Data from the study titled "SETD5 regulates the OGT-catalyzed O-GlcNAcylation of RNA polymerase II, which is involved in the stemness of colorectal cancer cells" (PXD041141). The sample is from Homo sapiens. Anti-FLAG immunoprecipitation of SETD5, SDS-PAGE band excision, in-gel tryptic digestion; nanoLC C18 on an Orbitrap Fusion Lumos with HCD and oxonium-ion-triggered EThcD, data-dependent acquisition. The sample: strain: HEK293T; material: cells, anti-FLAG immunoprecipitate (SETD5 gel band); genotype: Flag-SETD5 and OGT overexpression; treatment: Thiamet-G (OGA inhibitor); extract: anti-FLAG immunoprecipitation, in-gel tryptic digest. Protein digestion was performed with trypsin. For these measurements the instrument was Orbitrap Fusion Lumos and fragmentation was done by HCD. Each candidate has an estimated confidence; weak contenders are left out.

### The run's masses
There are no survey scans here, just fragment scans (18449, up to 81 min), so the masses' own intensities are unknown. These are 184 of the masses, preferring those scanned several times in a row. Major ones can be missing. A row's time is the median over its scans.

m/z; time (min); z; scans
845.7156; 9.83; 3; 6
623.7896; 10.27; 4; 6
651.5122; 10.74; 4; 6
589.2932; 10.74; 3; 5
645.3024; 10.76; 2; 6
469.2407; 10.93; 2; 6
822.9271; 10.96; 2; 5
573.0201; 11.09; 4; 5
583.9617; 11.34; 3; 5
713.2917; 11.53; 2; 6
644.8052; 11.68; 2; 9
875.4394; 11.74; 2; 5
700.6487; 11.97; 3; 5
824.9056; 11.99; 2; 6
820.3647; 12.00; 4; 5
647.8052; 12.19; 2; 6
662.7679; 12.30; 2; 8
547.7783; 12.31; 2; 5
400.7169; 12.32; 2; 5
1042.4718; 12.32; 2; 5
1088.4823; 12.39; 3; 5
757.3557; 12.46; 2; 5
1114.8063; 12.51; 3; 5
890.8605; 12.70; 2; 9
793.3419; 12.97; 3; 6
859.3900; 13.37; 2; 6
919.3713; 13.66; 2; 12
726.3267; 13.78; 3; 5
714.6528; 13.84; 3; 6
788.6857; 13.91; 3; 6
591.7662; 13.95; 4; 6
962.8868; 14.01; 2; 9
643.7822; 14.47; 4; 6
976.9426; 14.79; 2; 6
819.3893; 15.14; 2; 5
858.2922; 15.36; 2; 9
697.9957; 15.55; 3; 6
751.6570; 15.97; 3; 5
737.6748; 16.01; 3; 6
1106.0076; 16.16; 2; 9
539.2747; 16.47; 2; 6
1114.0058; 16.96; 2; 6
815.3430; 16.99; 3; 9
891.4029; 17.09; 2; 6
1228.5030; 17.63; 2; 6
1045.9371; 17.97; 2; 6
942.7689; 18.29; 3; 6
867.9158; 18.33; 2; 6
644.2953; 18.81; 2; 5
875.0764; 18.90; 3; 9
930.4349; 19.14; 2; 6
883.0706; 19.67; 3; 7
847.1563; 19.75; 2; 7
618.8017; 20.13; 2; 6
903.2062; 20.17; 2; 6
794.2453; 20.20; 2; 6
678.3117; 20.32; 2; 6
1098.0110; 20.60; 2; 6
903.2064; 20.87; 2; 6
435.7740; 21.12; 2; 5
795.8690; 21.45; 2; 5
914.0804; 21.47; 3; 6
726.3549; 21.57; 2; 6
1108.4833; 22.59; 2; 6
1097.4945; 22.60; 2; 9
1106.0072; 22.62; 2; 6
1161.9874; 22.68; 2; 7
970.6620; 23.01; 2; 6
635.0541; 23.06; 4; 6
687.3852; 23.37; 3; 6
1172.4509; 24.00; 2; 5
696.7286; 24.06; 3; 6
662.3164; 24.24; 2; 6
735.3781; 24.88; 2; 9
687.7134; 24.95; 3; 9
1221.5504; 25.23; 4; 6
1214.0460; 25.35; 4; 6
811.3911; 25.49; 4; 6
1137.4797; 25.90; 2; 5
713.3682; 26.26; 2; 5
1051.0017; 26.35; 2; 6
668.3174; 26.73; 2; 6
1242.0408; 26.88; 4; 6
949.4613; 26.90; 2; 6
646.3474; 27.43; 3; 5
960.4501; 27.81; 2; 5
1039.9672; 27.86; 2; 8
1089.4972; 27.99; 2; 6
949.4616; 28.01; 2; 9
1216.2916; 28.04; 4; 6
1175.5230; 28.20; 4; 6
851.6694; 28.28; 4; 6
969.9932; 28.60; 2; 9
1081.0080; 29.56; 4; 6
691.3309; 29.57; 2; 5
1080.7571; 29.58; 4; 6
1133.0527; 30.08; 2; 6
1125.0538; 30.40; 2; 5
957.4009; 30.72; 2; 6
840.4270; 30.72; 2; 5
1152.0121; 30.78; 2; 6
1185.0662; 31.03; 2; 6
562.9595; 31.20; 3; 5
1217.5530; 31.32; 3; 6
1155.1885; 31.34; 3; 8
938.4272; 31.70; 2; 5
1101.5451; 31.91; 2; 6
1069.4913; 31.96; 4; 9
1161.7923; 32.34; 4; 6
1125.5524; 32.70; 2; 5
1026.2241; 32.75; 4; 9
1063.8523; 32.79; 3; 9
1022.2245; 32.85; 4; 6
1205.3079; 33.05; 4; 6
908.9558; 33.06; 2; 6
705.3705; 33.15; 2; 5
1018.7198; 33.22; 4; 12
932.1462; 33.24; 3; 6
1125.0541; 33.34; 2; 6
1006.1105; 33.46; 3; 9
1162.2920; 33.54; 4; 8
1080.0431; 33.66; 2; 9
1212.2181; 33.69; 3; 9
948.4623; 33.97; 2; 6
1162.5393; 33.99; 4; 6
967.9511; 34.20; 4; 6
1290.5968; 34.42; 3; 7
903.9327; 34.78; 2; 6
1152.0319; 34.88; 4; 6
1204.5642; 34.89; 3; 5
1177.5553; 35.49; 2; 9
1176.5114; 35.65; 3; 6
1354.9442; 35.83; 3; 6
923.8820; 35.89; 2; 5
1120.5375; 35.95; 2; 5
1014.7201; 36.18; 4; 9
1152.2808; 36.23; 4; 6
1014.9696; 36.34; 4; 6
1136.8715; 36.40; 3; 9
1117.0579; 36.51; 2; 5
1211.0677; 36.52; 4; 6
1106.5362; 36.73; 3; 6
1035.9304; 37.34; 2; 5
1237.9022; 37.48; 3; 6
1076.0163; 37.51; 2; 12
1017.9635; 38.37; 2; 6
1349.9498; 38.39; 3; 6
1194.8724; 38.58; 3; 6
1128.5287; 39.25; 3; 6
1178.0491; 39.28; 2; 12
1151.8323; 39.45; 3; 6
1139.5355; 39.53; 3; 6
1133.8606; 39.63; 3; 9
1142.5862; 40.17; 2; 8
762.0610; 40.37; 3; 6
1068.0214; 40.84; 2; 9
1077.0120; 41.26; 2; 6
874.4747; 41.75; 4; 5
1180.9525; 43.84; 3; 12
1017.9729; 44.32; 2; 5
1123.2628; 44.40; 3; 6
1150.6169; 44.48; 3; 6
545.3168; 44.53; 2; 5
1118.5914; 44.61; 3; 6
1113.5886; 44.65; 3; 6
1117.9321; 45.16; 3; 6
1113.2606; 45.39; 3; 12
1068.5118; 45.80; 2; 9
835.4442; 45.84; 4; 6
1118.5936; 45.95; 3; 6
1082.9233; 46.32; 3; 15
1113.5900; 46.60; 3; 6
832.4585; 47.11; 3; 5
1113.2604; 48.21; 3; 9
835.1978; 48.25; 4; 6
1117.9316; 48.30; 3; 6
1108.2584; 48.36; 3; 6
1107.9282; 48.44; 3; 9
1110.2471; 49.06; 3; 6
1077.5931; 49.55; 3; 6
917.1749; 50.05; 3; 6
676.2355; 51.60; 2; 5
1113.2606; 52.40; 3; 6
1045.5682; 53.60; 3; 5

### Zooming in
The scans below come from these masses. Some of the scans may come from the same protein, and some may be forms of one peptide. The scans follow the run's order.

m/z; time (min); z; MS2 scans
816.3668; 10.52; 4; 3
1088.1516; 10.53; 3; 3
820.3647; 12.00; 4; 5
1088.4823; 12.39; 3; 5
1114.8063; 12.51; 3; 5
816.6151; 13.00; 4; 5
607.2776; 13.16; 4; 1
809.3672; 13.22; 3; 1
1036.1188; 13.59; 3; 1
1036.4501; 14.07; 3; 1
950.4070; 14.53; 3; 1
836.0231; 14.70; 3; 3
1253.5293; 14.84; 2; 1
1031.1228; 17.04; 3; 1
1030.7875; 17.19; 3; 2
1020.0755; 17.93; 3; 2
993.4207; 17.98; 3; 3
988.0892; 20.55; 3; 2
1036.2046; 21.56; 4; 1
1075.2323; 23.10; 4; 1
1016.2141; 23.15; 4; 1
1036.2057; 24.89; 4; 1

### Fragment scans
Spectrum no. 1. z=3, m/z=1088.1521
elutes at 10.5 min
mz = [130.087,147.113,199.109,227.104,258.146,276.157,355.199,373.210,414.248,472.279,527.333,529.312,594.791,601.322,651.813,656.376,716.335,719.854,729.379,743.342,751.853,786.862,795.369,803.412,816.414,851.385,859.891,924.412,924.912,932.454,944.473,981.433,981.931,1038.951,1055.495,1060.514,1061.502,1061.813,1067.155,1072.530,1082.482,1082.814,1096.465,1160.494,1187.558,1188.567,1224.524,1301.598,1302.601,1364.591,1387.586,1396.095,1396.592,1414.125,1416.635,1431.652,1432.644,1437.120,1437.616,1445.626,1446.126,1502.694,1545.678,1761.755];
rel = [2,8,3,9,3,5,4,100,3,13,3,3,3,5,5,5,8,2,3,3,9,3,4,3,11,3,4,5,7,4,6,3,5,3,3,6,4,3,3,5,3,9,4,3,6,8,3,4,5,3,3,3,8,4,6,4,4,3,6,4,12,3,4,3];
Ranking: {"RKELEM(ox)EQQNEASEENNDQQSQEVPEK": 0.99}
Marked peaks: 373.210 -> y3, 472.279 -> y4, 816.414 -> y7, 227.104 -> internal-PE, 1082.814 -> parent-17^3 13C, 751.853 -> b12^2, 716.335 -> b11^2, 1188.567 -> b9, 1396.592 -> b23^2 13C, 147.113 -> y1, 924.912 -> b15^2 13C, 1437.616 -> b24-17^2 13C, 1060.514 -> b8, 1187.558 -> y10, 944.473 -> y8, 1302.601 -> y11 13C, 981.931 -> b16^2 13C, 601.322 -> y5, 651.813 -> b10^2, 924.412 -> b15^2, 656.376 -> b5, 1072.530 -> y9, 276.157 -> y2, 355.199 -> y3-18, 932.454 -> b7, 1432.644 -> b11 13C, 859.891 -> b14^2, 1431.652 -> b11, 1445.626 -> b24^2, 1301.598 -> y11, 795.369 -> b13^2, 199.109 -> internal-PE-28, 1082.482 -> parent-17^3, 729.379 -> y6, 1437.120 -> b24-17^2, 851.385 -> b14-17^2, 981.433 -> b16^2, 803.412 -> b6, 258.146 -> y2-18, 1502.694 -> b12, 743.342 -> b12-17^2, 786.862 -> b13-17^2, 527.333 -> b4, 594.791 -> b9^2, 1396.095 -> b23^2, 1387.586 -> b23-17^2, 414.248 -> b3, 130.087 -> y1-17

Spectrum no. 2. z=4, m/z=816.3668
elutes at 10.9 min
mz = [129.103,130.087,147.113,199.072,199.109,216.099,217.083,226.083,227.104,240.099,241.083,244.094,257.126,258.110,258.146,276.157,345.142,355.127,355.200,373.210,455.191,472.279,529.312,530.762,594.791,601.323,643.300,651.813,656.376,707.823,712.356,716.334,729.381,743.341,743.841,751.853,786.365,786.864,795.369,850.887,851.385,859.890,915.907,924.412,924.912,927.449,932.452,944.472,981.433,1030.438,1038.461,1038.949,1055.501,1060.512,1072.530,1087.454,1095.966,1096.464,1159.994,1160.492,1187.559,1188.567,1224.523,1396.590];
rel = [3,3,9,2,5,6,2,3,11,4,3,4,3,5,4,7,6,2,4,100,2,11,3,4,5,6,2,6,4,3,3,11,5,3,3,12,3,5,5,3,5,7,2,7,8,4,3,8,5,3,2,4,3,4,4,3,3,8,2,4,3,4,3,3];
Same neutral mass as scan 1, in a different charge state and at about the same time. Shared peaks include that scan's y2, y3, y4, y5, y6, y8, y9 and y10.
Ranking: {"RKELEM(ox)EQQNEASEENNDQQSQEVPEK": 0.99}
Marked peaks: 373.210 -> y3, 751.853 -> b12^2, 227.104 -> internal-PE, 716.334 -> b11^2, 472.279 -> y4, 147.113 -> y1, 924.912 -> b15^2 13C, 944.472 -> y8, 859.890 -> b14^2, 276.157 -> y2, 924.412 -> b15^2, 651.813 -> b10^2, 216.099 -> internal-QS, 601.323 -> y5, 345.142 -> internal-SQE, 199.109 -> internal-PE-28, 594.791 -> b9^2, 981.433 -> b16^2, 258.110 -> internal-EQ, 851.385 -> b14-18^2 13C, 729.381 -> y6, 786.864 -> b13-18^2 13C, 795.369 -> b13^2, 258.146 -> y2-18, 1188.567 -> b9, 927.449 -> y8-17, 530.762 -> b8^2, 244.094 -> internal-NE, 1060.512 -> b8, 656.376 -> b5, 1160.492 -> b19^2 13C, 355.200 -> y3-18, 240.099 -> internal-EQ-18, 1072.530 -> y9, 130.087 -> y1-17, 850.887 -> b14-18^2, 932.452 -> b7, 743.841 -> b12-17^2 13C, 129.103 -> y1-18, 1087.454 -> b18-17^2, 1055.501 -> y9-17, 707.823 -> b11-17^2, 786.365 -> b13-18^2, 743.341 -> b12-17^2, 712.356 -> y6-17, 1095.966 -> b18^2, 1187.559 -> y10, 226.083 -> internal-NE-18, 257.126 -> internal-QQ, 915.907 -> b15-17^2, 1038.461 -> b17^2, 217.083 -> internal-SE, 1159.994 -> b19^2, 643.300 -> b10-17^2, 199.072 -> internal-SE-18

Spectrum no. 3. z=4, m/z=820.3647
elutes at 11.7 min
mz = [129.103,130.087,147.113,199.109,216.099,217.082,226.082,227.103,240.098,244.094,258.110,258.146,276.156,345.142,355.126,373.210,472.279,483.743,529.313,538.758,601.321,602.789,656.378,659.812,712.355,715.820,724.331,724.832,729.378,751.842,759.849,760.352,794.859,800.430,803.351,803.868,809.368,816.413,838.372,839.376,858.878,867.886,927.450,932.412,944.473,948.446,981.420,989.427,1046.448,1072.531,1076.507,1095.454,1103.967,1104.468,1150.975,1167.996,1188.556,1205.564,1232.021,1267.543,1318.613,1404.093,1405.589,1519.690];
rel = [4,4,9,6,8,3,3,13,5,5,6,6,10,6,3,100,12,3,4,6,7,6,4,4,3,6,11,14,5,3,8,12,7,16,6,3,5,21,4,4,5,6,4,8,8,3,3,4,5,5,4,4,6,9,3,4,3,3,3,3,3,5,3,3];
Against scan 2, this peptide measures about 15.99 Da heavier. Shared peaks include that scan's y1, y2, y3, y4, y5, y6, y8 and y9. Shifted by that mass, divided by the ion's charge: scan 2's b7 to 948.446, b8 to 1076.507, b8^2 to 538.758, b9^2 to 602.789, b10^2 to 659.812.
Ranking: {"RKELEM(diox)EQQNEASEENNDQQSQEVPEK": 0.85}
Marked peaks: 373.210 -> y3, 816.413 -> y7, 724.832 -> b11^2 13C, 227.103 -> internal-PE, 760.352 -> b12^2 13C, 472.279 -> y4, 724.331 -> b11^2, 276.156 -> y2, 1104.468 -> b18^2 13C, 147.113 -> y1, 944.473 -> y8, 759.849 -> b12^2, 216.099 -> internal-QS, 932.412 -> b15^2, 601.321 -> y5, 794.859 -> b13-17^2, 199.109 -> internal-PE-28, 1103.967 -> b18^2, 867.886 -> b14^2, 602.789 -> b9^2, 538.758 -> b8^2, 258.110 -> internal-EQ, 345.142 -> internal-SQE, 715.820 -> b11-17^2, 258.146 -> y2-18, 858.878 -> b14-18^2, 729.378 -> y6, 240.098 -> internal-EQ-18, 1072.531 -> y9, 244.094 -> internal-NE, 1404.093 -> b23^2, 1046.448 -> b17^2, 656.378 -> b5, 1095.454 -> b18-17^2, 1167.996 -> b19^2, 1076.507 -> b8, 927.450 -> y8-17, 659.812 -> b10^2, 989.427 -> b16^2, 129.103 -> y1-18, 130.087 -> y1-17, 1318.613 -> b10, 226.082 -> internal-NE-18, 1232.021 -> b20^2, 217.082 -> internal-SE, 712.355 -> y6-17, 948.446 -> b7

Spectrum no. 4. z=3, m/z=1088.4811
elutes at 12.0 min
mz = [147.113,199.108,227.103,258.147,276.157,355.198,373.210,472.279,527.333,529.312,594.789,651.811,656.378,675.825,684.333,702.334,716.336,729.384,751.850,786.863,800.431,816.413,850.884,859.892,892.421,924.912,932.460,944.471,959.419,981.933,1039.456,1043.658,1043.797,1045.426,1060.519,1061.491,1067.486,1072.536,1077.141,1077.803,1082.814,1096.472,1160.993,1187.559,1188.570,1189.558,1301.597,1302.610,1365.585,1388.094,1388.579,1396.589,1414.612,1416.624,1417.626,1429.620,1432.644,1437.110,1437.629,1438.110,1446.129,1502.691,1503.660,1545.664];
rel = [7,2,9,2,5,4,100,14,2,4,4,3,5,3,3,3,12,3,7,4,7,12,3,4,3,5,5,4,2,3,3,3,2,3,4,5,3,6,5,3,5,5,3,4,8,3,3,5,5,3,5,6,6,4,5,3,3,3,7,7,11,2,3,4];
Compared with scan 2, the neutral mass is about 0.98 Da heavier. Shared peaks include scan 2's y1, y2, y3, y4, y6, y8, y9 and y10. Moved by the same mass, divided by the ion's charge: scan 2's b16^2 to 981.933, b18^2 to 1096.472.
Ranking: {"RKELEM(ox)EQQNEASEEN(deam)NDQQSQEVPEK": 0.90}
Marked peaks: 373.210 -> y3, 472.279 -> y4, 716.336 -> b11^2, 816.413 -> y7, 1446.129 -> b24^2, 227.103 -> internal-PE, 1188.570 -> b9, 1437.629 -> b24-17^2, 147.113 -> y1, 751.850 -> b12^2, 1396.589 -> b23^2, 1414.612 -> b11-17, 1072.536 -> y9, 932.460 -> b7, 656.378 -> b5, 1417.626 -> y12 13C, 1096.472 -> b18^2, 276.157 -> y2, 1082.814 -> parent-17^3, 1302.610 -> b10, 355.198 -> y3-18, 1545.664 -> y13, 1060.519 -> b8, 944.471 -> y8, 1187.559 -> y10, 859.892 -> b14^2, 786.863 -> b13-17^2, 1416.624 -> y12, 594.789 -> b9^2, 1388.094 -> b23-17^2, 850.884 -> b14-18^2, 729.384 -> y6, 1301.597 -> y11, 651.811 -> b10^2, 981.933 -> b16^2, 1437.110 -> b24-18^2, 258.147 -> y2-18, 199.108 -> internal-PE-28, 1502.691 -> b12, 527.333 -> b4

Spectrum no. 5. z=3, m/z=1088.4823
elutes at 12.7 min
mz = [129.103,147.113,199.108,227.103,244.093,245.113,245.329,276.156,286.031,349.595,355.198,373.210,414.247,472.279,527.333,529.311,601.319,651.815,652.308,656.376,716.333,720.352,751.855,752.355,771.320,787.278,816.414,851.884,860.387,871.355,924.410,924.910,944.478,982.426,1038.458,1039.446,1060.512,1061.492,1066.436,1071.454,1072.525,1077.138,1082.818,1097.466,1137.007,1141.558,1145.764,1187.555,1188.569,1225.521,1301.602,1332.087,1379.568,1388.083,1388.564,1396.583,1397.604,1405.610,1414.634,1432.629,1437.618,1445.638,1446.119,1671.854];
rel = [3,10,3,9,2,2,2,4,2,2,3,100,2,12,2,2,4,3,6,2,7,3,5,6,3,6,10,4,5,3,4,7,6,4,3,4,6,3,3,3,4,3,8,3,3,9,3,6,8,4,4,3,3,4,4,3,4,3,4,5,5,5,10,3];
The same precursor as scan 4. Shared peaks include that scan's y2, y3, y4, y7, y8, y9, y10 and y11.
Ranking: {"RKELEM(ox)EQQNEASEEN(deam)NDQQSQEVPEK": 0.75, "RKELEM(ox)EQQNEASEENN(deam)DQQSQEVPEK": 0.10, "RKELEM(ox)EQQN(deam)EASEENNDQQSQEVPEK": 0.05, "RKELEM(ox)EQQNEASEENNDQQSQEVPEK as its M+1 isotope": 0.05}
Marked peaks, taking the likeliest candidate: 373.210 -> y3, 472.279 -> y4, 816.414 -> y7, 147.113 -> y1, 1446.119 -> b24^2, 227.103 -> internal-PE, 1188.569 -> b9, 1082.818 -> parent-17^3, 924.910 -> b15^2 13C, 716.333 -> b11^2, 752.355 -> b12^2 13C, 1060.512 -> b8, 1187.555 -> y10, 944.478 -> y8, 1437.618 -> b24-17^2, 751.855 -> b12^2, 1072.525 -> y9, 601.319 -> y5, 924.410 -> b15^2, 1388.083 -> b23-17^2, 1301.602 -> y11, 1414.634 -> b11-17, 276.156 -> y2, 651.815 -> b10^2, 1396.583 -> b23^2, 199.108 -> internal-PE-28, 129.103 -> y1-18, 355.198 -> y3-18, 414.247 -> b3, 656.376 -> b5, 527.333 -> b4, 244.093 -> internal-NE

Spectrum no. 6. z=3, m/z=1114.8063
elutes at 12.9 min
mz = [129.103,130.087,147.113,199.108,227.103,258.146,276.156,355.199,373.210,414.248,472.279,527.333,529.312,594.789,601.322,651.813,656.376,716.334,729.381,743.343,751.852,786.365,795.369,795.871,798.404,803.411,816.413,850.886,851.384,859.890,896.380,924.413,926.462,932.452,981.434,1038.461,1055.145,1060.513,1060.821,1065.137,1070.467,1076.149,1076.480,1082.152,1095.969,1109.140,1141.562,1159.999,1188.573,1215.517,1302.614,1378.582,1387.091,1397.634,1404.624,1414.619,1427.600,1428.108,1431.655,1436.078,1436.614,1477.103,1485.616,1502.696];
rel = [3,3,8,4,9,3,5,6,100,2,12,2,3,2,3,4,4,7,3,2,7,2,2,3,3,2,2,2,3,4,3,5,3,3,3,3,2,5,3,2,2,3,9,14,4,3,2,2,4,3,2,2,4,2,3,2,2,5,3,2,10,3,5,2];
Against scan 2, the neutral mass is about 79.96 Da heavier. Shared peaks include that scan's b18^2, b19^2, y1, y2, y3, y4, y5 and y6.
Ranking: {"RKELEM(ox)EQQNEASEENNDQQS(ph)QEVPEK": 0.98}
Marked peaks: 373.210 -> y3, 1082.152 -> parent-98^3, 472.279 -> y4, 1436.614 -> b24-98^2, 227.103 -> internal-PE, 147.113 -> y1, 716.334 -> b11^2, 751.852 -> b12^2, 355.199 -> y3-18, 276.156 -> y2, 1060.513 -> b8, 1485.616 -> b24^2, 924.413 -> b15^2, 1387.091 -> b23-98^2, 1188.573 -> b9, 199.108 -> internal-PE-28, 1095.969 -> b18^2, 859.890 -> b14^2, 651.813 -> b10^2, 656.376 -> b5, 1109.140 -> parent-17^3, 601.322 -> y5, 129.103 -> y1-18, 896.380 -> y7, 258.146 -> y2-18, 932.452 -> b7, 729.381 -> y6, 798.404 -> y7-98, 981.434 -> b16^2, 130.087 -> y1-17, 1431.655 -> b11, 926.462 -> y8-98, 1038.461 -> b17^2, 851.384 -> b14-17^2, 1215.517 -> b20-17^2, 795.871 -> b13^2 13C, 1477.103 -> b24-17^2, 1159.999 -> b19^2, 850.886 -> b14-18^2, 786.365 -> b13-18^2, 1302.614 -> b10, 795.369 -> b13^2, 1502.696 -> b12, 803.411 -> b6, 527.333 -> b4, 414.248 -> b3, 594.789 -> b9^2, 743.343 -> b12-17^2, 1436.078 -> b23^2, 1397.634 -> y12-98

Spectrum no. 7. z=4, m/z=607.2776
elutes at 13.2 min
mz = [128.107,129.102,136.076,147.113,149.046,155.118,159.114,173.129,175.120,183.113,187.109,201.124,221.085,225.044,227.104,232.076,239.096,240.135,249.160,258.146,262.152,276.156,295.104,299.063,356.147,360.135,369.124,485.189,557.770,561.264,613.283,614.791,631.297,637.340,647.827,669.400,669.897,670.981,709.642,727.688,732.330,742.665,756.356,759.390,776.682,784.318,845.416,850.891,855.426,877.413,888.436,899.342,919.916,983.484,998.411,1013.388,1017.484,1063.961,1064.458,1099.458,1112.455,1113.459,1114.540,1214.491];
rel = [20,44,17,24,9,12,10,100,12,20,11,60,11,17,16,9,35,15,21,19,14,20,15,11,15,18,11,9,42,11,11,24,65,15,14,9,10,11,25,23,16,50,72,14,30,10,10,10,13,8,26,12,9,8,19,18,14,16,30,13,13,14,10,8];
Ranking: {"VTVSSDHEEVDNPEEKPEEEK": 0.99}
Marked peaks: 173.129 -> a2, 631.297 -> y5, 201.124 -> b2, 742.665 -> y19^3, 129.102 -> y1-18, 557.770 -> y9^2, 1064.458 -> y18^2 13C, 888.436 -> y7, 709.642 -> y18^3, 147.113 -> y1, 614.791 -> y10^2, 276.156 -> y2, 183.113 -> b2-18, 258.146 -> y2-18, 1063.961 -> y18^2, 227.104 -> internal-PE, 356.147 -> internal-PEE, 759.390 -> y6, 1017.484 -> y8, 613.283 -> y15^3, 187.109 -> internal-VS, 1114.540 -> y9, 159.114 -> internal-VS-28, 850.891 -> y14^2, 485.189 -> internal-PEEE

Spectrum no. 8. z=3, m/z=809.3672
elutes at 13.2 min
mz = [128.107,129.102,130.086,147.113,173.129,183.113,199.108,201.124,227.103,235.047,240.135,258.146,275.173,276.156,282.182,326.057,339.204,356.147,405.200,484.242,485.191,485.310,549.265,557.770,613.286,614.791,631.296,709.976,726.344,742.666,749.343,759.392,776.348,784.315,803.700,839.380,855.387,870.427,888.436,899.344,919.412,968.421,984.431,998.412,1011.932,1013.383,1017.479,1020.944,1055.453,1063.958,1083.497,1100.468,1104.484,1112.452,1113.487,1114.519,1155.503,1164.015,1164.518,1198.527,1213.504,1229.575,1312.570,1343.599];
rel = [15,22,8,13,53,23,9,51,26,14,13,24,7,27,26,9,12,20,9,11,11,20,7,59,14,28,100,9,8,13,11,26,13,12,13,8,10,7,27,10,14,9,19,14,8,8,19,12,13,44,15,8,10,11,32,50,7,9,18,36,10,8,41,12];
The same neutral mass as scan 7, in a different charge state and at about the same time. Recurring here: scan 7's y5, y6, y7, y8, y9^2, y10^2, y18^2 and y19^3.
Ranking: {"VTVSSDHEEVDNPEEKPEEEK": 0.99}
Marked peaks: 631.296 -> y5, 557.770 -> y9^2, 173.129 -> a2, 201.124 -> b2, 1063.958 -> y18^2, 1312.570 -> b12, 1198.527 -> b11, 1113.487 -> y19^2, 614.791 -> y10^2, 888.436 -> y7, 276.156 -> y2, 282.182 -> b3-18, 227.103 -> internal-PE, 759.392 -> y6, 258.146 -> y2-18, 183.113 -> b2-18, 129.102 -> y1-18, 356.147 -> internal-PEE, 984.431 -> b9, 1017.479 -> y8, 1164.518 -> y20^2 13C, 1083.497 -> b10, 919.412 -> y15^2, 613.286 -> y5-18, 742.666 -> y19^3, 803.700 -> parent-17^3, 1055.453 -> y18-17^2, 776.348 -> y20^3, 147.113 -> y1, 1343.599 -> y11, 484.242 -> internal-PEEK, 485.191 -> internal-PEEE, 855.387 -> b8, 1104.484 -> y19-18^2, 405.200 -> y3, 199.108 -> internal-PE-28, 968.421 -> y16-17^2, 1164.015 -> y20^2, 130.086 -> y1-17, 726.344 -> b7, 1011.932 -> y17-17^2, 1155.503 -> y20-17^2, 870.427 -> y7-18

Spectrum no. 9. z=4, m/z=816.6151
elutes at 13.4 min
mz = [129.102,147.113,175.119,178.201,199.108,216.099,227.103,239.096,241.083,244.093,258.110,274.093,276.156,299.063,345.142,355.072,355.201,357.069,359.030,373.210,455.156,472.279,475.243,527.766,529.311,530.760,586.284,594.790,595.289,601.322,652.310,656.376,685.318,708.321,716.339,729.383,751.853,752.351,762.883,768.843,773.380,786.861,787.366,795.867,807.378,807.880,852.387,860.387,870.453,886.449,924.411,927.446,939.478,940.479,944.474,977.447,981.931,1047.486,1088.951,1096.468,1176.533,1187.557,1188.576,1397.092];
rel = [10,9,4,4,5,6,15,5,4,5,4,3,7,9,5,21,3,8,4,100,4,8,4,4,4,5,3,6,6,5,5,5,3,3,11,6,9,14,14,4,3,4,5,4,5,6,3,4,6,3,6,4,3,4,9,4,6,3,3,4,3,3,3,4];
Ranking: {"RKELEM(ox)EQQN(deam)EASEENNDQQSQEVPEK": 0.45, "RKELEM(ox)EQQNEASEEN(deam)NDQQSQEVPEK": 0.25, "RKELEM(ox)EQQNEASEENNDQQSQEVPEK as its M+1 isotope": 0.15, "RKELEM(ox)EQQNEASEENN(deam)DQQSQEVPEK": 0.05}
Marked peaks, taking the likeliest candidate: 373.210 -> y3, 227.103 -> internal-PE, 752.351 -> b12^2, 129.102 -> y1-18, 147.113 -> y1, 944.474 -> y8, 472.279 -> y4, 276.156 -> y2, 595.289 -> b9^2 13C, 981.931 -> b16^2, 729.383 -> y6, 216.099 -> internal-QS, 594.790 -> b9^2, 601.322 -> y5, 652.310 -> b10^2, 345.142 -> internal-SQE, 199.108 -> internal-PE-28, 244.093 -> internal-QN(deam), 530.760 -> b8^2, 656.376 -> b5, 787.366 -> b13-18^2 13C, 527.766 -> y9-18^2, 795.867 -> b13^2, 258.110 -> internal-EQ, 860.387 -> b14^2, 1096.468 -> b18^2, 786.861 -> b13-18^2, 927.446 -> y8-17, 355.201 -> y3-18, 1188.576 -> b9, 586.284 -> b9-17^2, 708.321 -> y12^2, 1187.557 -> y10

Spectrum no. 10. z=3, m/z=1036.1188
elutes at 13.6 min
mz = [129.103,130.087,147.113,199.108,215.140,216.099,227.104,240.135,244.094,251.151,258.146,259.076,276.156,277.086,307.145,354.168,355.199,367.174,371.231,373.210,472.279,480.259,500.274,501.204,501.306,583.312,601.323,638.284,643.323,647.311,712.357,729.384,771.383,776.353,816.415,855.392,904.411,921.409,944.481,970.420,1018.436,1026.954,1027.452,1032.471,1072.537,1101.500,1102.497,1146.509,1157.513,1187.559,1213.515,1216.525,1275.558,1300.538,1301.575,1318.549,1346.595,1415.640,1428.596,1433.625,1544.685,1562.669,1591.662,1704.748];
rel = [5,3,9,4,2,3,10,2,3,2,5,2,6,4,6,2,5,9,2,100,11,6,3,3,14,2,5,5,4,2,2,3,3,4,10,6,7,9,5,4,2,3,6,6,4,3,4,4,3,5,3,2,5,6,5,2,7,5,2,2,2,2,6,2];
Compared with scan 1, this peptide measures about 156.10 Da lighter. Recurring here: scan 1's y3, y4, y5, y6, y7, y8, y9 and y10. Moved by the same mass: scan 1's b3 to 258.146 (b2 here), b4 to 371.231 (b3 here), b5 to 500.274 (b4 here), b6 to 647.311 (b5 here), b7 to 776.353 (b6 here).
Ranking: {"KELEM(ox)EQQNEASEENNDQQSQEVPEK": 0.99}
Marked peaks: 373.210 -> y3, 472.279 -> y4, 227.104 -> internal-PE, 816.415 -> y7, 147.113 -> y1, 1346.595 -> b11, 904.411 -> b7, 1032.471 -> b8, 276.156 -> y2, 638.284 -> b10^2, 944.481 -> y8, 1275.558 -> b10, 601.323 -> y5, 1187.559 -> y10, 258.146 -> b2, 355.199 -> y3-18, 1415.640 -> y12, 129.103 -> y1-18, 199.108 -> internal-PE-28, 1146.509 -> b9, 1072.537 -> y9, 277.086 -> internal-EM(ox), 776.353 -> b6, 130.087 -> y1-17, 500.274 -> b4, 244.094 -> internal-NE, 216.099 -> internal-QS, 729.384 -> y6, 1433.625 -> b12, 371.231 -> b3, 1544.685 -> y13, 583.312 -> y5-18, 240.135 -> b2-18, 259.076 -> internal-EM(ox)-18, 1562.669 -> b13, 712.357 -> y6-17, 647.311 -> b5

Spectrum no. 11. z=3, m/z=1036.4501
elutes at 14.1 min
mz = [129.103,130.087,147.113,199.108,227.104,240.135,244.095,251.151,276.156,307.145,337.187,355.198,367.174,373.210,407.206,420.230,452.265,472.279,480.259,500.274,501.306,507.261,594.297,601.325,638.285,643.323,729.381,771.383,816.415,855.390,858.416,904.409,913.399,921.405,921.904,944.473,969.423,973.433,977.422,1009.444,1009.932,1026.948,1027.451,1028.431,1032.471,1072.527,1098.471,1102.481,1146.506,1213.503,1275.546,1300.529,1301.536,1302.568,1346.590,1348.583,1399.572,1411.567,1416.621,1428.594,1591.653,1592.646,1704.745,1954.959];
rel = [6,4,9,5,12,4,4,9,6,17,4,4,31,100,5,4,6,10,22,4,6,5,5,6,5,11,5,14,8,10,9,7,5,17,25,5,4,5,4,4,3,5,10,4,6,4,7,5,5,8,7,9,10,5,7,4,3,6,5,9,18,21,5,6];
Compared with scan 10, this peptide measures about 0.99 Da heavier. Recurring here: scan 10's y2, y3, y4, y5, y6, y7, y8 and y9. Moved by the same mass: that scan's y12 to 1416.621.
Ranking: {"KELEM(ox)EQQNEASEENN(deam)DQQSQEVPEK": 0.60, "KELEM(ox)EQQNEASEEN(deam)NDQQSQEVPEK": 0.25, "KELEM(ox)EQQNEASEENNDQQSQEVPEK as its M+1 isotope": 0.10}
Marked peaks, taking the likeliest candidate: 373.210 -> y3, 472.279 -> y4, 147.113 -> y1, 816.415 -> y7, 904.409 -> b7, 1275.546 -> b10, 1346.590 -> b11, 1032.471 -> b8, 276.156 -> y2, 601.325 -> y5, 129.103 -> y1-18, 1146.506 -> b9, 1102.481 -> y19^2, 944.473 -> y8, 638.285 -> b10^2, 1302.568 -> y11, 729.381 -> y6, 1416.621 -> y12, 1072.527 -> y9, 130.087 -> y1-17, 355.198 -> y3-18, 240.135 -> b2-18, 500.274 -> b4

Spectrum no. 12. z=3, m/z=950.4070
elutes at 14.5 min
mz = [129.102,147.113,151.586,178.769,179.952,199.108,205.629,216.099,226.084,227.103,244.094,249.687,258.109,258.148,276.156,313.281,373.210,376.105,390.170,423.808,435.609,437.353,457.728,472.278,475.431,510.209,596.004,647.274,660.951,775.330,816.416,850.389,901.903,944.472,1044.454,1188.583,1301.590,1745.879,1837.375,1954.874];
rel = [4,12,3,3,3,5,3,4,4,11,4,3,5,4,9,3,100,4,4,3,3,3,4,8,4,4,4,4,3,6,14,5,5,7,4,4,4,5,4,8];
Against scan 10, the neutral mass is about 257.14 Da lighter. The peaks in common include that scan's y1, y2, y3, y4, y7 and y8. Moved by the same mass: scan 10's b5 to 390.170 (b3 here), b7 to 647.274 (b5 here), b8 to 775.330 (b6 here).
Ranking: {"LEM(ox)EQQNEASEENNDQQSQEVPEK": 0.90}
Marked peaks: 373.210 -> y3, 816.416 -> y7, 147.113 -> y1, 227.103 -> internal-PE, 276.156 -> y2, 472.278 -> y4, 944.472 -> y8, 775.330 -> b6, 199.108 -> internal-PE-28, 258.109 -> internal-EQ, 244.094 -> internal-NE, 1301.590 -> y11, 390.170 -> b3, 129.102 -> y1-18, 647.274 -> b5, 216.099 -> internal-QS, 258.148 -> y2-18, 226.084 -> internal-NE-18

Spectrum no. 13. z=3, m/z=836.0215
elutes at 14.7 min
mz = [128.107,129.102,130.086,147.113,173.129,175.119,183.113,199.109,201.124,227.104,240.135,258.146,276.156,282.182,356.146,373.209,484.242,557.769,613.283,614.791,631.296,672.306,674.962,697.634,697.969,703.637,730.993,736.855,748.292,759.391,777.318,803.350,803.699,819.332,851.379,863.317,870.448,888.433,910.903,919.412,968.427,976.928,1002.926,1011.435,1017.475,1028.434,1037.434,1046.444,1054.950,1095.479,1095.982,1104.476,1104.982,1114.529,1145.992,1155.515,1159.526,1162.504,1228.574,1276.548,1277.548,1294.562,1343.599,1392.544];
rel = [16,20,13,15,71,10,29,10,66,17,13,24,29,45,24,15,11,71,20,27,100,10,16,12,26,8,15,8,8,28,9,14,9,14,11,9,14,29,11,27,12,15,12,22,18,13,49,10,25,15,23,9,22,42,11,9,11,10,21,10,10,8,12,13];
Against scan 7, the neutral mass is about 79.96 Da heavier. The peaks in common include that scan's y2, y5, y6, y7, y8, y9, y9^2 and y10^2.
Ranking: {"VTVSS(ph)DHEEVDNPEEKPEEEK": 0.85, "VTVS(ph)SDHEEVDNPEEKPEEEK": 0.10}
The fragments leave the site open.
Marked peaks, taking the likeliest candidate: 631.296 -> y5, 557.769 -> y9^2, 173.129 -> a2, 201.124 -> b2, 282.182 -> b3-18, 1114.529 -> y9, 888.433 -> y7, 276.156 -> y2, 183.113 -> b2-18, 759.391 -> y6, 614.791 -> y10^2, 919.412 -> y15^2, 1054.950 -> y18-98^2, 356.146 -> internal-PEE, 258.146 -> y2-18, 1011.435 -> y17-98^2, 1228.574 -> y10, 613.283 -> y5-18, 129.102 -> y1-18, 1017.475 -> y8, 227.104 -> internal-PE, 147.113 -> y1, 976.928 -> y16^2, 1392.544 -> b12, 130.086 -> y1-17, 1343.599 -> y11, 910.903 -> y15-17^2, 484.242 -> internal-PEEK, 672.306 -> y11^2, 199.109 -> internal-PE-28, 1294.562 -> b12-98

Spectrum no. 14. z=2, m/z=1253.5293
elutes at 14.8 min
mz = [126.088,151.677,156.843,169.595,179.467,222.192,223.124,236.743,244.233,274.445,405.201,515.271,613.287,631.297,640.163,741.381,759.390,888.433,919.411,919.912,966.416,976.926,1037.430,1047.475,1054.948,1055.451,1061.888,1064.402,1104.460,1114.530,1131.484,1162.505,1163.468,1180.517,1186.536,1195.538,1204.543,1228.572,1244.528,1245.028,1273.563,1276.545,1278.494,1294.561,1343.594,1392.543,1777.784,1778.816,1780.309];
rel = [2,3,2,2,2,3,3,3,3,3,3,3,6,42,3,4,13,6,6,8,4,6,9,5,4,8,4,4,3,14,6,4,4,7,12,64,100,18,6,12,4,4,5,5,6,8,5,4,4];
Same neutral mass as scan 13, in a different charge state and at about the same time. The peaks in common include that scan's y5, y6, y7, y9, y10, y11, y15^2 and y16^2.
Ranking: {"VTVSS(ph)DHEEVDNPEEKPEEEK": 0.50, "VTVS(ph)SDHEEVDNPEEKPEEEK": 0.45}
The fragments leave the site open.
Marked peaks, taking the likeliest candidate: 1204.543 -> parent-98^2, 631.297 -> y5, 1228.572 -> y10, 1114.530 -> y9, 759.390 -> y6, 1245.028 -> parent-17^2, 1055.451 -> y18-98^2 13C, 919.912 -> y15^2 13C, 1392.543 -> b12, 1180.517 -> b11-98, 613.287 -> y5-18, 919.411 -> y15^2, 1131.484 -> b20-98^2, 1244.528 -> parent-18^2, 976.926 -> y16^2, 1343.594 -> y11, 888.433 -> y7, 1294.561 -> b12-98, 1777.784 -> b16-98, 1278.494 -> b11, 1163.468 -> b10, 1064.402 -> b9, 741.381 -> y6-18, 1054.948 -> y18-98^2, 966.416 -> b9-98, 405.201 -> y3

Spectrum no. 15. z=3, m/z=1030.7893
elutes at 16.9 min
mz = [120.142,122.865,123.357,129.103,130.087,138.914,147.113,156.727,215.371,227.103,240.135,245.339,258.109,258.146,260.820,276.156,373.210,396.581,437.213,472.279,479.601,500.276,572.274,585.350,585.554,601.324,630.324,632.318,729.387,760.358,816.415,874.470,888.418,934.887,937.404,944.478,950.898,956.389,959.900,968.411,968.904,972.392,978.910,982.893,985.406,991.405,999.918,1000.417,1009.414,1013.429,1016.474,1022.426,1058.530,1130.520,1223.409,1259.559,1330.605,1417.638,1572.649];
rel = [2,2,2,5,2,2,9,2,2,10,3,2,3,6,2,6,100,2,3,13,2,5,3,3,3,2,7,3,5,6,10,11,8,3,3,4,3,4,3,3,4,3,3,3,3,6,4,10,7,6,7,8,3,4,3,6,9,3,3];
Relative to scan 10, the neutral mass is about 15.99 Da lighter. Recurring here: that scan's y1, y2, y3, y4, y5, y6, y7 and y8. Moved by the same mass: that scan's b6 to 760.358, b7 to 888.418, b8 to 1016.474, b9 to 1130.520, b10 to 1259.559.
Ranking: {"KELEMEQQNEASEENNDQQSQEVPEK": 0.99}
Marked peaks: 373.210 -> y3, 472.279 -> y4, 816.415 -> y7, 227.103 -> internal-PE, 147.113 -> y1, 1330.605 -> b11, 888.418 -> b7, 1016.474 -> b8, 276.156 -> y2, 1259.559 -> b10, 258.146 -> b2, 760.358 -> b6, 129.103 -> y1-18, 729.387 -> y6, 500.276 -> b4, 944.478 -> y8, 1130.520 -> b9, 240.135 -> b2-18, 258.109 -> internal-EQ, 1417.638 -> b12, 601.324 -> y5, 130.087 -> y1-17

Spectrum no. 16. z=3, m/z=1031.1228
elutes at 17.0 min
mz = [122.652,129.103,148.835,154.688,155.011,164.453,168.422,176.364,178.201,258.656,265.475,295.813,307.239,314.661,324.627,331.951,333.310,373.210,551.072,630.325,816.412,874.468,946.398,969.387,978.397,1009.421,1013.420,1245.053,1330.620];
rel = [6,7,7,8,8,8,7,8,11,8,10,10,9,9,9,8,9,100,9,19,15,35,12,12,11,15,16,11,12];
Ranking: {"KELEMEQQNEASEENNDQQSQEVPEK as its M+1 isotope": 0.60}
Marked peaks: 373.210 -> y3, 816.412 -> y7, 1330.620 -> b11, 129.103 -> y1-18

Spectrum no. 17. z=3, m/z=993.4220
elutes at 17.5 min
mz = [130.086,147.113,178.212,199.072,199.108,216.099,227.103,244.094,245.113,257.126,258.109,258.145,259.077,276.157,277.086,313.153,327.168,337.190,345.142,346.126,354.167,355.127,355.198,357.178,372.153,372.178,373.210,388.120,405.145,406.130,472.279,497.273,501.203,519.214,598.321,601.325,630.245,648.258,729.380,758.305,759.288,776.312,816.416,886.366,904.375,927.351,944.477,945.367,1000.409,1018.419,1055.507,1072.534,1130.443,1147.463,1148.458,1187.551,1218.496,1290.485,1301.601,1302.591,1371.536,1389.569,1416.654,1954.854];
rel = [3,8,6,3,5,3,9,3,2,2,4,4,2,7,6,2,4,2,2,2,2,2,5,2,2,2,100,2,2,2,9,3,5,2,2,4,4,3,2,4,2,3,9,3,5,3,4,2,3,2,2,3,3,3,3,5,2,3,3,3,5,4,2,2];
Compared with scan 10, the neutral mass is about 128.09 Da lighter. Recurring here: that scan's y3, y4, y5, y6, y7, y8, y9 and y10. Moved by the same mass: that scan's b4 to 372.178 (b3 here), b5 to 519.214 (b4 here), b6 to 648.258 (b5 here), b7 to 776.312 (b6 here), b8 to 904.375 (b7 here).
Ranking: {"ELEM(ox)EQQNEASEENNDQQSQEVPEK": 0.99}
Marked peaks: 373.210 -> y3, 816.416 -> y7, 472.279 -> y4, 227.103 -> internal-PE, 147.113 -> y1, 276.157 -> y2, 277.086 -> internal-EM(ox), 199.108 -> internal-PE-28, 501.203 -> b4-18, 355.198 -> y3-18, 904.375 -> b7, 1187.551 -> y10, 944.477 -> y8, 258.145 -> y2-18, 758.305 -> b6-18, 258.109 -> internal-EQ, 601.325 -> y5, 630.245 -> b5-18, 1148.458 -> b9 13C, 648.258 -> b5, 1130.443 -> b9-17, 1147.463 -> b9, 244.094 -> internal-NE, 886.366 -> b7-18, 1072.534 -> y9, 776.312 -> b6, 1000.409 -> b8-18, 130.086 -> y1-17, 216.099 -> internal-QS, 1301.601 -> y11, 519.214 -> b4, 354.167 -> b3-18, 729.380 -> y6, 372.178 -> b3, 345.142 -> internal-SQE, 1218.496 -> b10, 1018.419 -> b8, 372.153 -> internal-QNE, 257.126 -> internal-QQ, 388.120 -> internal-EM(ox)E-18, 406.130 -> internal-EM(ox)E, 1055.507 -> y9-17, 405.145 -> internal-M(ox)EQ, 346.126 -> internal-SEE, 357.178 -> internal-QEV, 259.077 -> internal-EM(ox)-18, 759.288 -> b6-17

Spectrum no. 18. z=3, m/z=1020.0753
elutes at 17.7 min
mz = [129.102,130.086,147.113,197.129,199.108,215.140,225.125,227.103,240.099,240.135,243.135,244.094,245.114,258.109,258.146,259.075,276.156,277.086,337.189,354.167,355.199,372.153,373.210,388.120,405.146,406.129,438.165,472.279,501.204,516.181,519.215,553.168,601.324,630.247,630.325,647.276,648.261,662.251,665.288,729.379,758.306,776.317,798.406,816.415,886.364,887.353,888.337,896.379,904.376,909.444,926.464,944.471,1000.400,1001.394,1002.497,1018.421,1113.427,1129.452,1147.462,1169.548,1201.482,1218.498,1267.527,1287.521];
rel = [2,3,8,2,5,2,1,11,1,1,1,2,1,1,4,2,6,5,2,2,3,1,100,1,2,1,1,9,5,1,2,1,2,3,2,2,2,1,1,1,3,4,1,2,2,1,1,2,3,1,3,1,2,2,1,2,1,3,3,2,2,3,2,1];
Against scan 17, the neutral mass is about 79.96 Da heavier. Shared peaks include scan 17's b9, b10, y1, y2, y3, y4, y5 and y6. Shifted by that mass: scan 17's y7 to 896.379, y10 to 1267.527.
Ranking: {"ELEM(ox)EQQNEASEENNDQQS(ph)QEVPEK": 0.80, "ELEM(ox)EQQNEAS(ph)EENNDQQSQEVPEK": 0.10}
The fragments leave the site open.
Marked peaks, taking the likeliest candidate: 373.210 -> y3, 227.103 -> internal-PE, 472.279 -> y4, 147.113 -> y1, 276.156 -> y2, 277.086 -> internal-EM(ox), 501.204 -> b4-18, 199.108 -> internal-PE-28, 258.146 -> y2-18, 776.317 -> b6, 1147.462 -> b9, 904.376 -> b7, 758.306 -> b6-18, 630.247 -> b5-18, 1129.452 -> b9-18, 355.199 -> y3-18, 130.086 -> y1-17, 1218.498 -> b10, 926.464 -> y8-98, 129.102 -> y1-18, 354.167 -> b3-18, 1018.421 -> b8, 886.364 -> b7-18, 648.261 -> b5, 1169.548 -> y10-98, 1001.394 -> b8-17, 405.146 -> internal-M(ox)EQ, 215.140 -> a2, 601.324 -> y5, 1201.482 -> b10-17, 519.215 -> b4, 1000.400 -> b8-18, 1267.527 -> y10, 197.129 -> internal-VP, 896.379 -> y7, 244.094 -> internal-NE, 259.075 -> internal-EM(ox)-18, 729.379 -> y6, 887.353 -> b7-17, 406.129 -> internal-EM(ox)E, 258.109 -> internal-EQ, 240.099 -> internal-EQ-18, 243.135 -> b2, 388.120 -> internal-EM(ox)E-18, 372.153 -> internal-QNE, 1287.521 -> b11-18, 798.406 -> y7-98, 225.125 -> b2-18, 553.168 -> internal-QS(ph)QE

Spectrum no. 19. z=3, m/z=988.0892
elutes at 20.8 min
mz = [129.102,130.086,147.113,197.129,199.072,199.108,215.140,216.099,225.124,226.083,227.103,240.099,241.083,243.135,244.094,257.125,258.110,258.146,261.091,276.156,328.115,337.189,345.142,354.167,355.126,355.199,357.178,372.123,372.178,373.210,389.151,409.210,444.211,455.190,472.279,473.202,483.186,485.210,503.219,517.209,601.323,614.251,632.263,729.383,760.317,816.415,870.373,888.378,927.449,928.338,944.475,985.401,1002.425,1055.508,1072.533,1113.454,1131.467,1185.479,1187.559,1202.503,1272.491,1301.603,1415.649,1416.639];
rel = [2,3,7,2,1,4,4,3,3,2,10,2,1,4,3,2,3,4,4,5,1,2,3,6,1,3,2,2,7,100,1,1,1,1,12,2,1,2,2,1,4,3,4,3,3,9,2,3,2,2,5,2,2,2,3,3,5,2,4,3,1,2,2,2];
Against scan 17, the neutral mass is about 16.00 Da lighter. The peaks in common include scan 17's y4, y5, y6, y7, y8, y9, y10 and y11. Shifted by that mass: scan 17's b4 to 503.219, b5 to 632.263, b6 to 760.317, b7 to 888.378, b8 to 1002.425.
Ranking: {"ELEMEQQNEASEENNDQQSQEVPEK": 0.99}
Marked peaks: 373.210 -> y3, 472.279 -> y4, 227.103 -> internal-PE, 816.415 -> y7, 147.113 -> y1, 372.178 -> b3, 354.167 -> b3-18, 276.156 -> y2, 944.475 -> y8, 1131.467 -> b9, 215.140 -> a2, 1187.559 -> y10, 601.323 -> y5, 258.146 -> y2-18, 199.108 -> internal-PE-28, 632.263 -> b5, 243.135 -> b2, 261.091 -> internal-EM, 345.142 -> internal-SQE, 1072.533 -> y9, 355.199 -> y3-18, 888.378 -> b7, 760.317 -> b6, 1202.503 -> b10, 216.099 -> internal-QS, 1113.454 -> b9-18, 130.086 -> y1-17, 258.110 -> internal-EQ, 244.094 -> internal-NE, 729.383 -> y6, 614.251 -> b5-18, 225.124 -> b2-18, 240.099 -> internal-EQ-18, 870.373 -> b7-18, 1301.603 -> y11, 485.210 -> b4-18, 503.219 -> b4, 197.129 -> internal-VP, 1002.425 -> b8, 257.125 -> internal-QQ, 1415.649 -> y12, 1055.508 -> y9-17, 1185.479 -> b10-17, 129.102 -> y1-18, 357.178 -> internal-QEV, 927.449 -> y8-17, 226.083 -> internal-NE-18, 985.401 -> b8-17, 473.202 -> internal-QSQE, 444.211 -> internal-SQEV, 389.151 -> internal-MEQ, 517.209 -> internal-MEQQ

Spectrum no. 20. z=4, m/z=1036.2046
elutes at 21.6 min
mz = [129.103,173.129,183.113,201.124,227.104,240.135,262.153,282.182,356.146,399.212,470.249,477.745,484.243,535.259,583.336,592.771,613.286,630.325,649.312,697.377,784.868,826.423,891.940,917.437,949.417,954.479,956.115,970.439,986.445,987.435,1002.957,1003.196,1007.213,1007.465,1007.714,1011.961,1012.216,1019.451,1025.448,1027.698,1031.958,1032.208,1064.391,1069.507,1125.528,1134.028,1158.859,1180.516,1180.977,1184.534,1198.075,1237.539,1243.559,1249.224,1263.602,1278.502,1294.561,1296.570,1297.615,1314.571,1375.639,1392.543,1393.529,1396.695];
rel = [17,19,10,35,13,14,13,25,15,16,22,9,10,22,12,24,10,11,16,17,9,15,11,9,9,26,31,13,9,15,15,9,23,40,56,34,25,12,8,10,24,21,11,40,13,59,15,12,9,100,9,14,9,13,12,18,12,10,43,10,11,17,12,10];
Against scan 13, the neutral mass is about 1635.75 Da heavier. Shared peaks include scan 13's b2 and b12. Moved by the same mass, divided by the ion's charge: that scan's y9^2 to 1375.639 (y23^2 here).
Ranking: {"VTVSS(ph)DHEEVDNPEEKPEEEKEEVIDDQENLAHSR": 0.55, "VTVS(ph)SDHEEVDNPEEKPEEEKEEVIDDQENLAHSR": 0.35}
The fragments leave the site open.
Marked peaks, taking the likeliest candidate: 1184.534 -> y10, 1134.028 -> y19^2, 1297.615 -> y11, 1069.507 -> y9, 201.124 -> b2, 954.479 -> y8, 282.182 -> b3-18, 592.771 -> y10^2, 1031.958 -> parent-17^4, 535.259 -> y9^2, 470.249 -> y4, 1032.208 -> parent-17^4 13C, 173.129 -> a2, 1278.502 -> b11, 1392.543 -> b12, 697.377 -> y6, 649.312 -> y11^2, 399.212 -> y3, 356.146 -> internal-PEE, 826.423 -> y7, 262.153 -> y2, 1125.528 -> y19-17^2, 227.104 -> internal-PE, 583.336 -> y5, 1294.561 -> b12-98, 1180.516 -> b11-98, 1064.391 -> b9, 891.940 -> y15^2, 1375.639 -> y23^2, 613.286 -> internal-PEEEK, 183.113 -> b2-18, 484.243 -> internal-PEEK, 1314.571 -> y33^3, 1396.695 -> y12, 1198.075 -> y20^2, 477.745 -> y8^2, 917.437 -> y23^3

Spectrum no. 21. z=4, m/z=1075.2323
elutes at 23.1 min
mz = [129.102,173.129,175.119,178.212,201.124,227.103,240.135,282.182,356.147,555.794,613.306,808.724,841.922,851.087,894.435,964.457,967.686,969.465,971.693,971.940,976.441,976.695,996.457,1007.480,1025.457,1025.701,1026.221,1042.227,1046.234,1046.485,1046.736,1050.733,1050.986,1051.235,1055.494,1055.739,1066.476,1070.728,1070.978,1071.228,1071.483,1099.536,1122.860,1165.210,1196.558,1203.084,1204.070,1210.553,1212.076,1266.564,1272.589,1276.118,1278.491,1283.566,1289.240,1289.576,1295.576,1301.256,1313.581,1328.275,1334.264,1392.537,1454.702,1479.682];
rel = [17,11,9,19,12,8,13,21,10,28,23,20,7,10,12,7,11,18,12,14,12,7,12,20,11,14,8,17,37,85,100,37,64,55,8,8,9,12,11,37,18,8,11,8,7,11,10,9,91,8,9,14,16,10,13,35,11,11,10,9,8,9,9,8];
Ranking: {"VTVS(ph)SDHEEVDNPEEKPEEEKEEVIDDQENLAHSRR": 0.40, "VTVSS(ph)DHEEVDNPEEKPEEEKEEVIDDQENLAHSRR": 0.40}
The fragments leave the site open.
Marked peaks, taking the likeliest candidate: 1212.076 -> y20^2, 1050.986 -> parent-98^4 13C, 1051.235 -> parent-98^4 13C2, 1071.228 -> parent-17^4 13C, 1050.733 -> parent-98^4, 555.794 -> y9^2, 613.306 -> y10^2, 282.182 -> b3-18, 1007.480 -> y25^3, 1071.483 -> parent-17^4 13C2, 969.465 -> y24^3, 1278.491 -> b11, 1276.118 -> y21^2, 201.124 -> b2, 1070.728 -> parent-18^4, 173.129 -> a2, 1070.978 -> parent-17^4, 356.147 -> internal-PEE, 851.087 -> y21^3, 1392.537 -> b12, 175.119 -> y1, 1210.553 -> y30^3

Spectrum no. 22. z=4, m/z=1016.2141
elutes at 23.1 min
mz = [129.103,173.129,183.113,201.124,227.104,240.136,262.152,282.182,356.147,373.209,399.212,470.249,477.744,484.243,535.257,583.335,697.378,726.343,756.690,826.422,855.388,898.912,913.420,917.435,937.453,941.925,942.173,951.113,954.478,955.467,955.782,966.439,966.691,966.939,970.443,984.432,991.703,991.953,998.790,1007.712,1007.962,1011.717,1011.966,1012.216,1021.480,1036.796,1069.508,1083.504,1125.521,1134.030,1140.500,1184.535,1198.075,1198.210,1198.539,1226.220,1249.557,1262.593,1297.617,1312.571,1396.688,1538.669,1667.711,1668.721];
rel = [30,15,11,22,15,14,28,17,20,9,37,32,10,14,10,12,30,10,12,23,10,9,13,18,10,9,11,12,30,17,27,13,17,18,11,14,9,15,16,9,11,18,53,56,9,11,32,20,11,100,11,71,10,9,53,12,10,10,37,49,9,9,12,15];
Against scan 8, the neutral mass is about 1635.75 Da heavier. The peaks in common include scan 8's b2, b7, b8, b9, b10 and b12.
Ranking: {"VTVSSDHEEVDNPEEKPEEEKEEVIDDQENLAHSR": 0.99}
Marked peaks: 1134.030 -> y19^2, 1184.535 -> y10, 1012.216 -> parent-17^4 13C, 1011.966 -> parent-17^4, 1312.571 -> b12, 399.212 -> y3, 1297.617 -> y11, 1069.508 -> y9, 470.249 -> y4, 954.478 -> y8, 697.378 -> y6, 262.152 -> y2, 826.422 -> y7, 201.124 -> b2, 1083.504 -> b10, 356.147 -> internal-PEE, 1011.717 -> parent-18^4, 917.435 -> y23^3, 282.182 -> b3-18, 173.129 -> a2, 227.104 -> internal-PE, 1668.721 -> b15 13C, 484.243 -> internal-PEEK, 984.432 -> b9, 1667.711 -> b15, 583.335 -> y5, 1140.500 -> b20^2, 1125.521 -> y19-17^2, 183.113 -> b2-18, 1036.796 -> b27^3, 535.257 -> y9^2, 937.453 -> y8-17, 726.343 -> b7, 1198.075 -> y20^2, 477.744 -> y8^2, 855.388 -> b8, 1262.593 -> y21^2, 1538.669 -> b14, 1396.688 -> y12, 1198.210 -> b31^3

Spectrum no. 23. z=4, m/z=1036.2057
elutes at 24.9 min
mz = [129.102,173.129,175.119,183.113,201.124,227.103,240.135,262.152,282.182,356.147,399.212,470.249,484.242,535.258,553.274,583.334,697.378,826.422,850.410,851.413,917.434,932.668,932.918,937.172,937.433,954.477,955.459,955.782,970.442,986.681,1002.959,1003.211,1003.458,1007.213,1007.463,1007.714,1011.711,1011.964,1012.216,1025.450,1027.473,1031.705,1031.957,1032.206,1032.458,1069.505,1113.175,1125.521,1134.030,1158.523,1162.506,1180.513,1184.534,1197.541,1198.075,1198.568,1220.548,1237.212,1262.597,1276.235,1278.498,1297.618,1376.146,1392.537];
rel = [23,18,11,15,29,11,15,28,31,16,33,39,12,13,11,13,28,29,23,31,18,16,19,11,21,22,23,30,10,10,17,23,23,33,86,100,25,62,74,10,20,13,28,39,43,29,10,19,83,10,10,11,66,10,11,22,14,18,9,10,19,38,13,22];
Relative to scan 22, the neutral mass is about 79.97 Da heavier. Shared peaks include scan 22's y9, y9^2, y10, y11, y19^2, y20^2, y21^2 and y23^3. Shifted by that mass: that scan's b12 to 1392.537.
Ranking: {"VTVSS(ph)DHEEVDNPEEKPEEEKEEVIDDQENLAHSR": 0.55, "VTVS(ph)SDHEEVDNPEEKPEEEKEEVIDDQENLAHSR": 0.35}
The fragments leave the site open.
Marked peaks, taking the likeliest candidate: 1134.030 -> y19^2, 1012.216 -> parent-98^4 13C2, 1184.534 -> y10, 1011.964 -> parent-98^4 13C, 1032.458 -> parent-17^4 13C2, 1032.206 -> parent-17^4 13C, 470.249 -> y4, 1297.618 -> y11, 399.212 -> y3, 282.182 -> b3-18, 201.124 -> b2, 1069.505 -> y9, 826.422 -> y7, 262.152 -> y2, 697.378 -> y6, 1031.957 -> parent-17^4, 1011.711 -> parent-98^4, 1198.568 -> y20^2 13C, 954.477 -> y8, 1392.537 -> b12, 1125.521 -> y19-17^2, 1278.498 -> b11, 917.434 -> y23^3, 173.129 -> a2, 356.147 -> internal-PEE, 183.113 -> b2-18, 1031.705 -> parent-18^4, 583.334 -> y5, 535.258 -> y9^2, 484.242 -> internal-PEEK, 1198.075 -> y20^2, 175.119 -> y1, 1180.513 -> b11-98, 227.103 -> internal-PE, 1158.523 -> y29^3, 1262.597 -> y21^2

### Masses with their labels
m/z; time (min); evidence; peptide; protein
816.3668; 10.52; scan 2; RKELEM(ox)EQQNEASEENNDQQSQEVPEK; SETD5
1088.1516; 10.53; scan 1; RKELEM(ox)EQQNEASEENNDQQSQEVPEK; SETD5
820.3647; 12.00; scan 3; RKELEM(diox)EQQNEASEENNDQQSQEVPEK; SETD5
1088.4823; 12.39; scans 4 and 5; RKELEM(ox)EQQNEASEEN(deam)NDQQSQEVPEK; SETD5
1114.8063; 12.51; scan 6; RKELEM(ox)EQQNEASEENNDQQS(ph)QEVPEK; SETD5
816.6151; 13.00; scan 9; RKELEM(ox)EQQN(deam)EASEENNDQQSQEVPEK (modification uncertain); SETD5
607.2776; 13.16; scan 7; VTVSSDHEEVDNPEEKPEEEK; SETD5
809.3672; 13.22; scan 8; VTVSSDHEEVDNPEEKPEEEK; SETD5
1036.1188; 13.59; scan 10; KELEM(ox)EQQNEASEENNDQQSQEVPEK; SETD5
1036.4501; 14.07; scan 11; KELEM(ox)EQQNEASEENN(deam)DQQSQEVPEK (modification uncertain); SETD5
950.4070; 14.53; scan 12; LEM(ox)EQQNEASEENNDQQSQEVPEK; SETD5
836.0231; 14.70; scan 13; VTVSS(ph)DHEEVDNPEEKPEEEK (site uncertain); SETD5
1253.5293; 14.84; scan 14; VTVSS(ph)DHEEVDNPEEKPEEEK (site uncertain); SETD5
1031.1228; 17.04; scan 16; KELEMEQQNEASEENNDQQSQEVPEK as its M+1 isotope (uncertain); SETD5, if the peptide is right
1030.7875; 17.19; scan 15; KELEMEQQNEASEENNDQQSQEVPEK; SETD5
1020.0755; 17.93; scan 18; ELEM(ox)EQQNEASEENNDQQS(ph)QEVPEK (site uncertain); SETD5
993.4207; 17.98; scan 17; ELEM(ox)EQQNEASEENNDQQSQEVPEK; SETD5
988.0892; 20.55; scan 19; ELEMEQQNEASEENNDQQSQEVPEK; SETD5
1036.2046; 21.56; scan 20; VTVSS(ph)DHEEVDNPEEKPEEEKEEVIDDQENLAHSR (site uncertain); SETD5
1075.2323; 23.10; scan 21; VTVS(ph)SDHEEVDNPEEKPEEEKEEVIDDQENLAHSRR (only a guess); SETD5, if the peptide is right
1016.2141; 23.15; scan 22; VTVSSDHEEVDNPEEKPEEEKEEVIDDQENLAHSR; SETD5
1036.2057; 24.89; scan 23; VTVSS(ph)DHEEVDNPEEKPEEEKEEVIDDQENLAHSR (site uncertain); SETD5

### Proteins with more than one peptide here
- Scans 1, 2, 3, 4, 5, 6, 7, 8, 9, 10, 11, 12, 13, 14, 15, 17, 18, 19, 20, 22 and 23: 6 peptides of Histone-lysine N-methyltransferase SETD5 (SETD5, Q9C0A6). These scans cover residues 446-507 of its 1442 residues. Scans 16 and 21 may belong here too.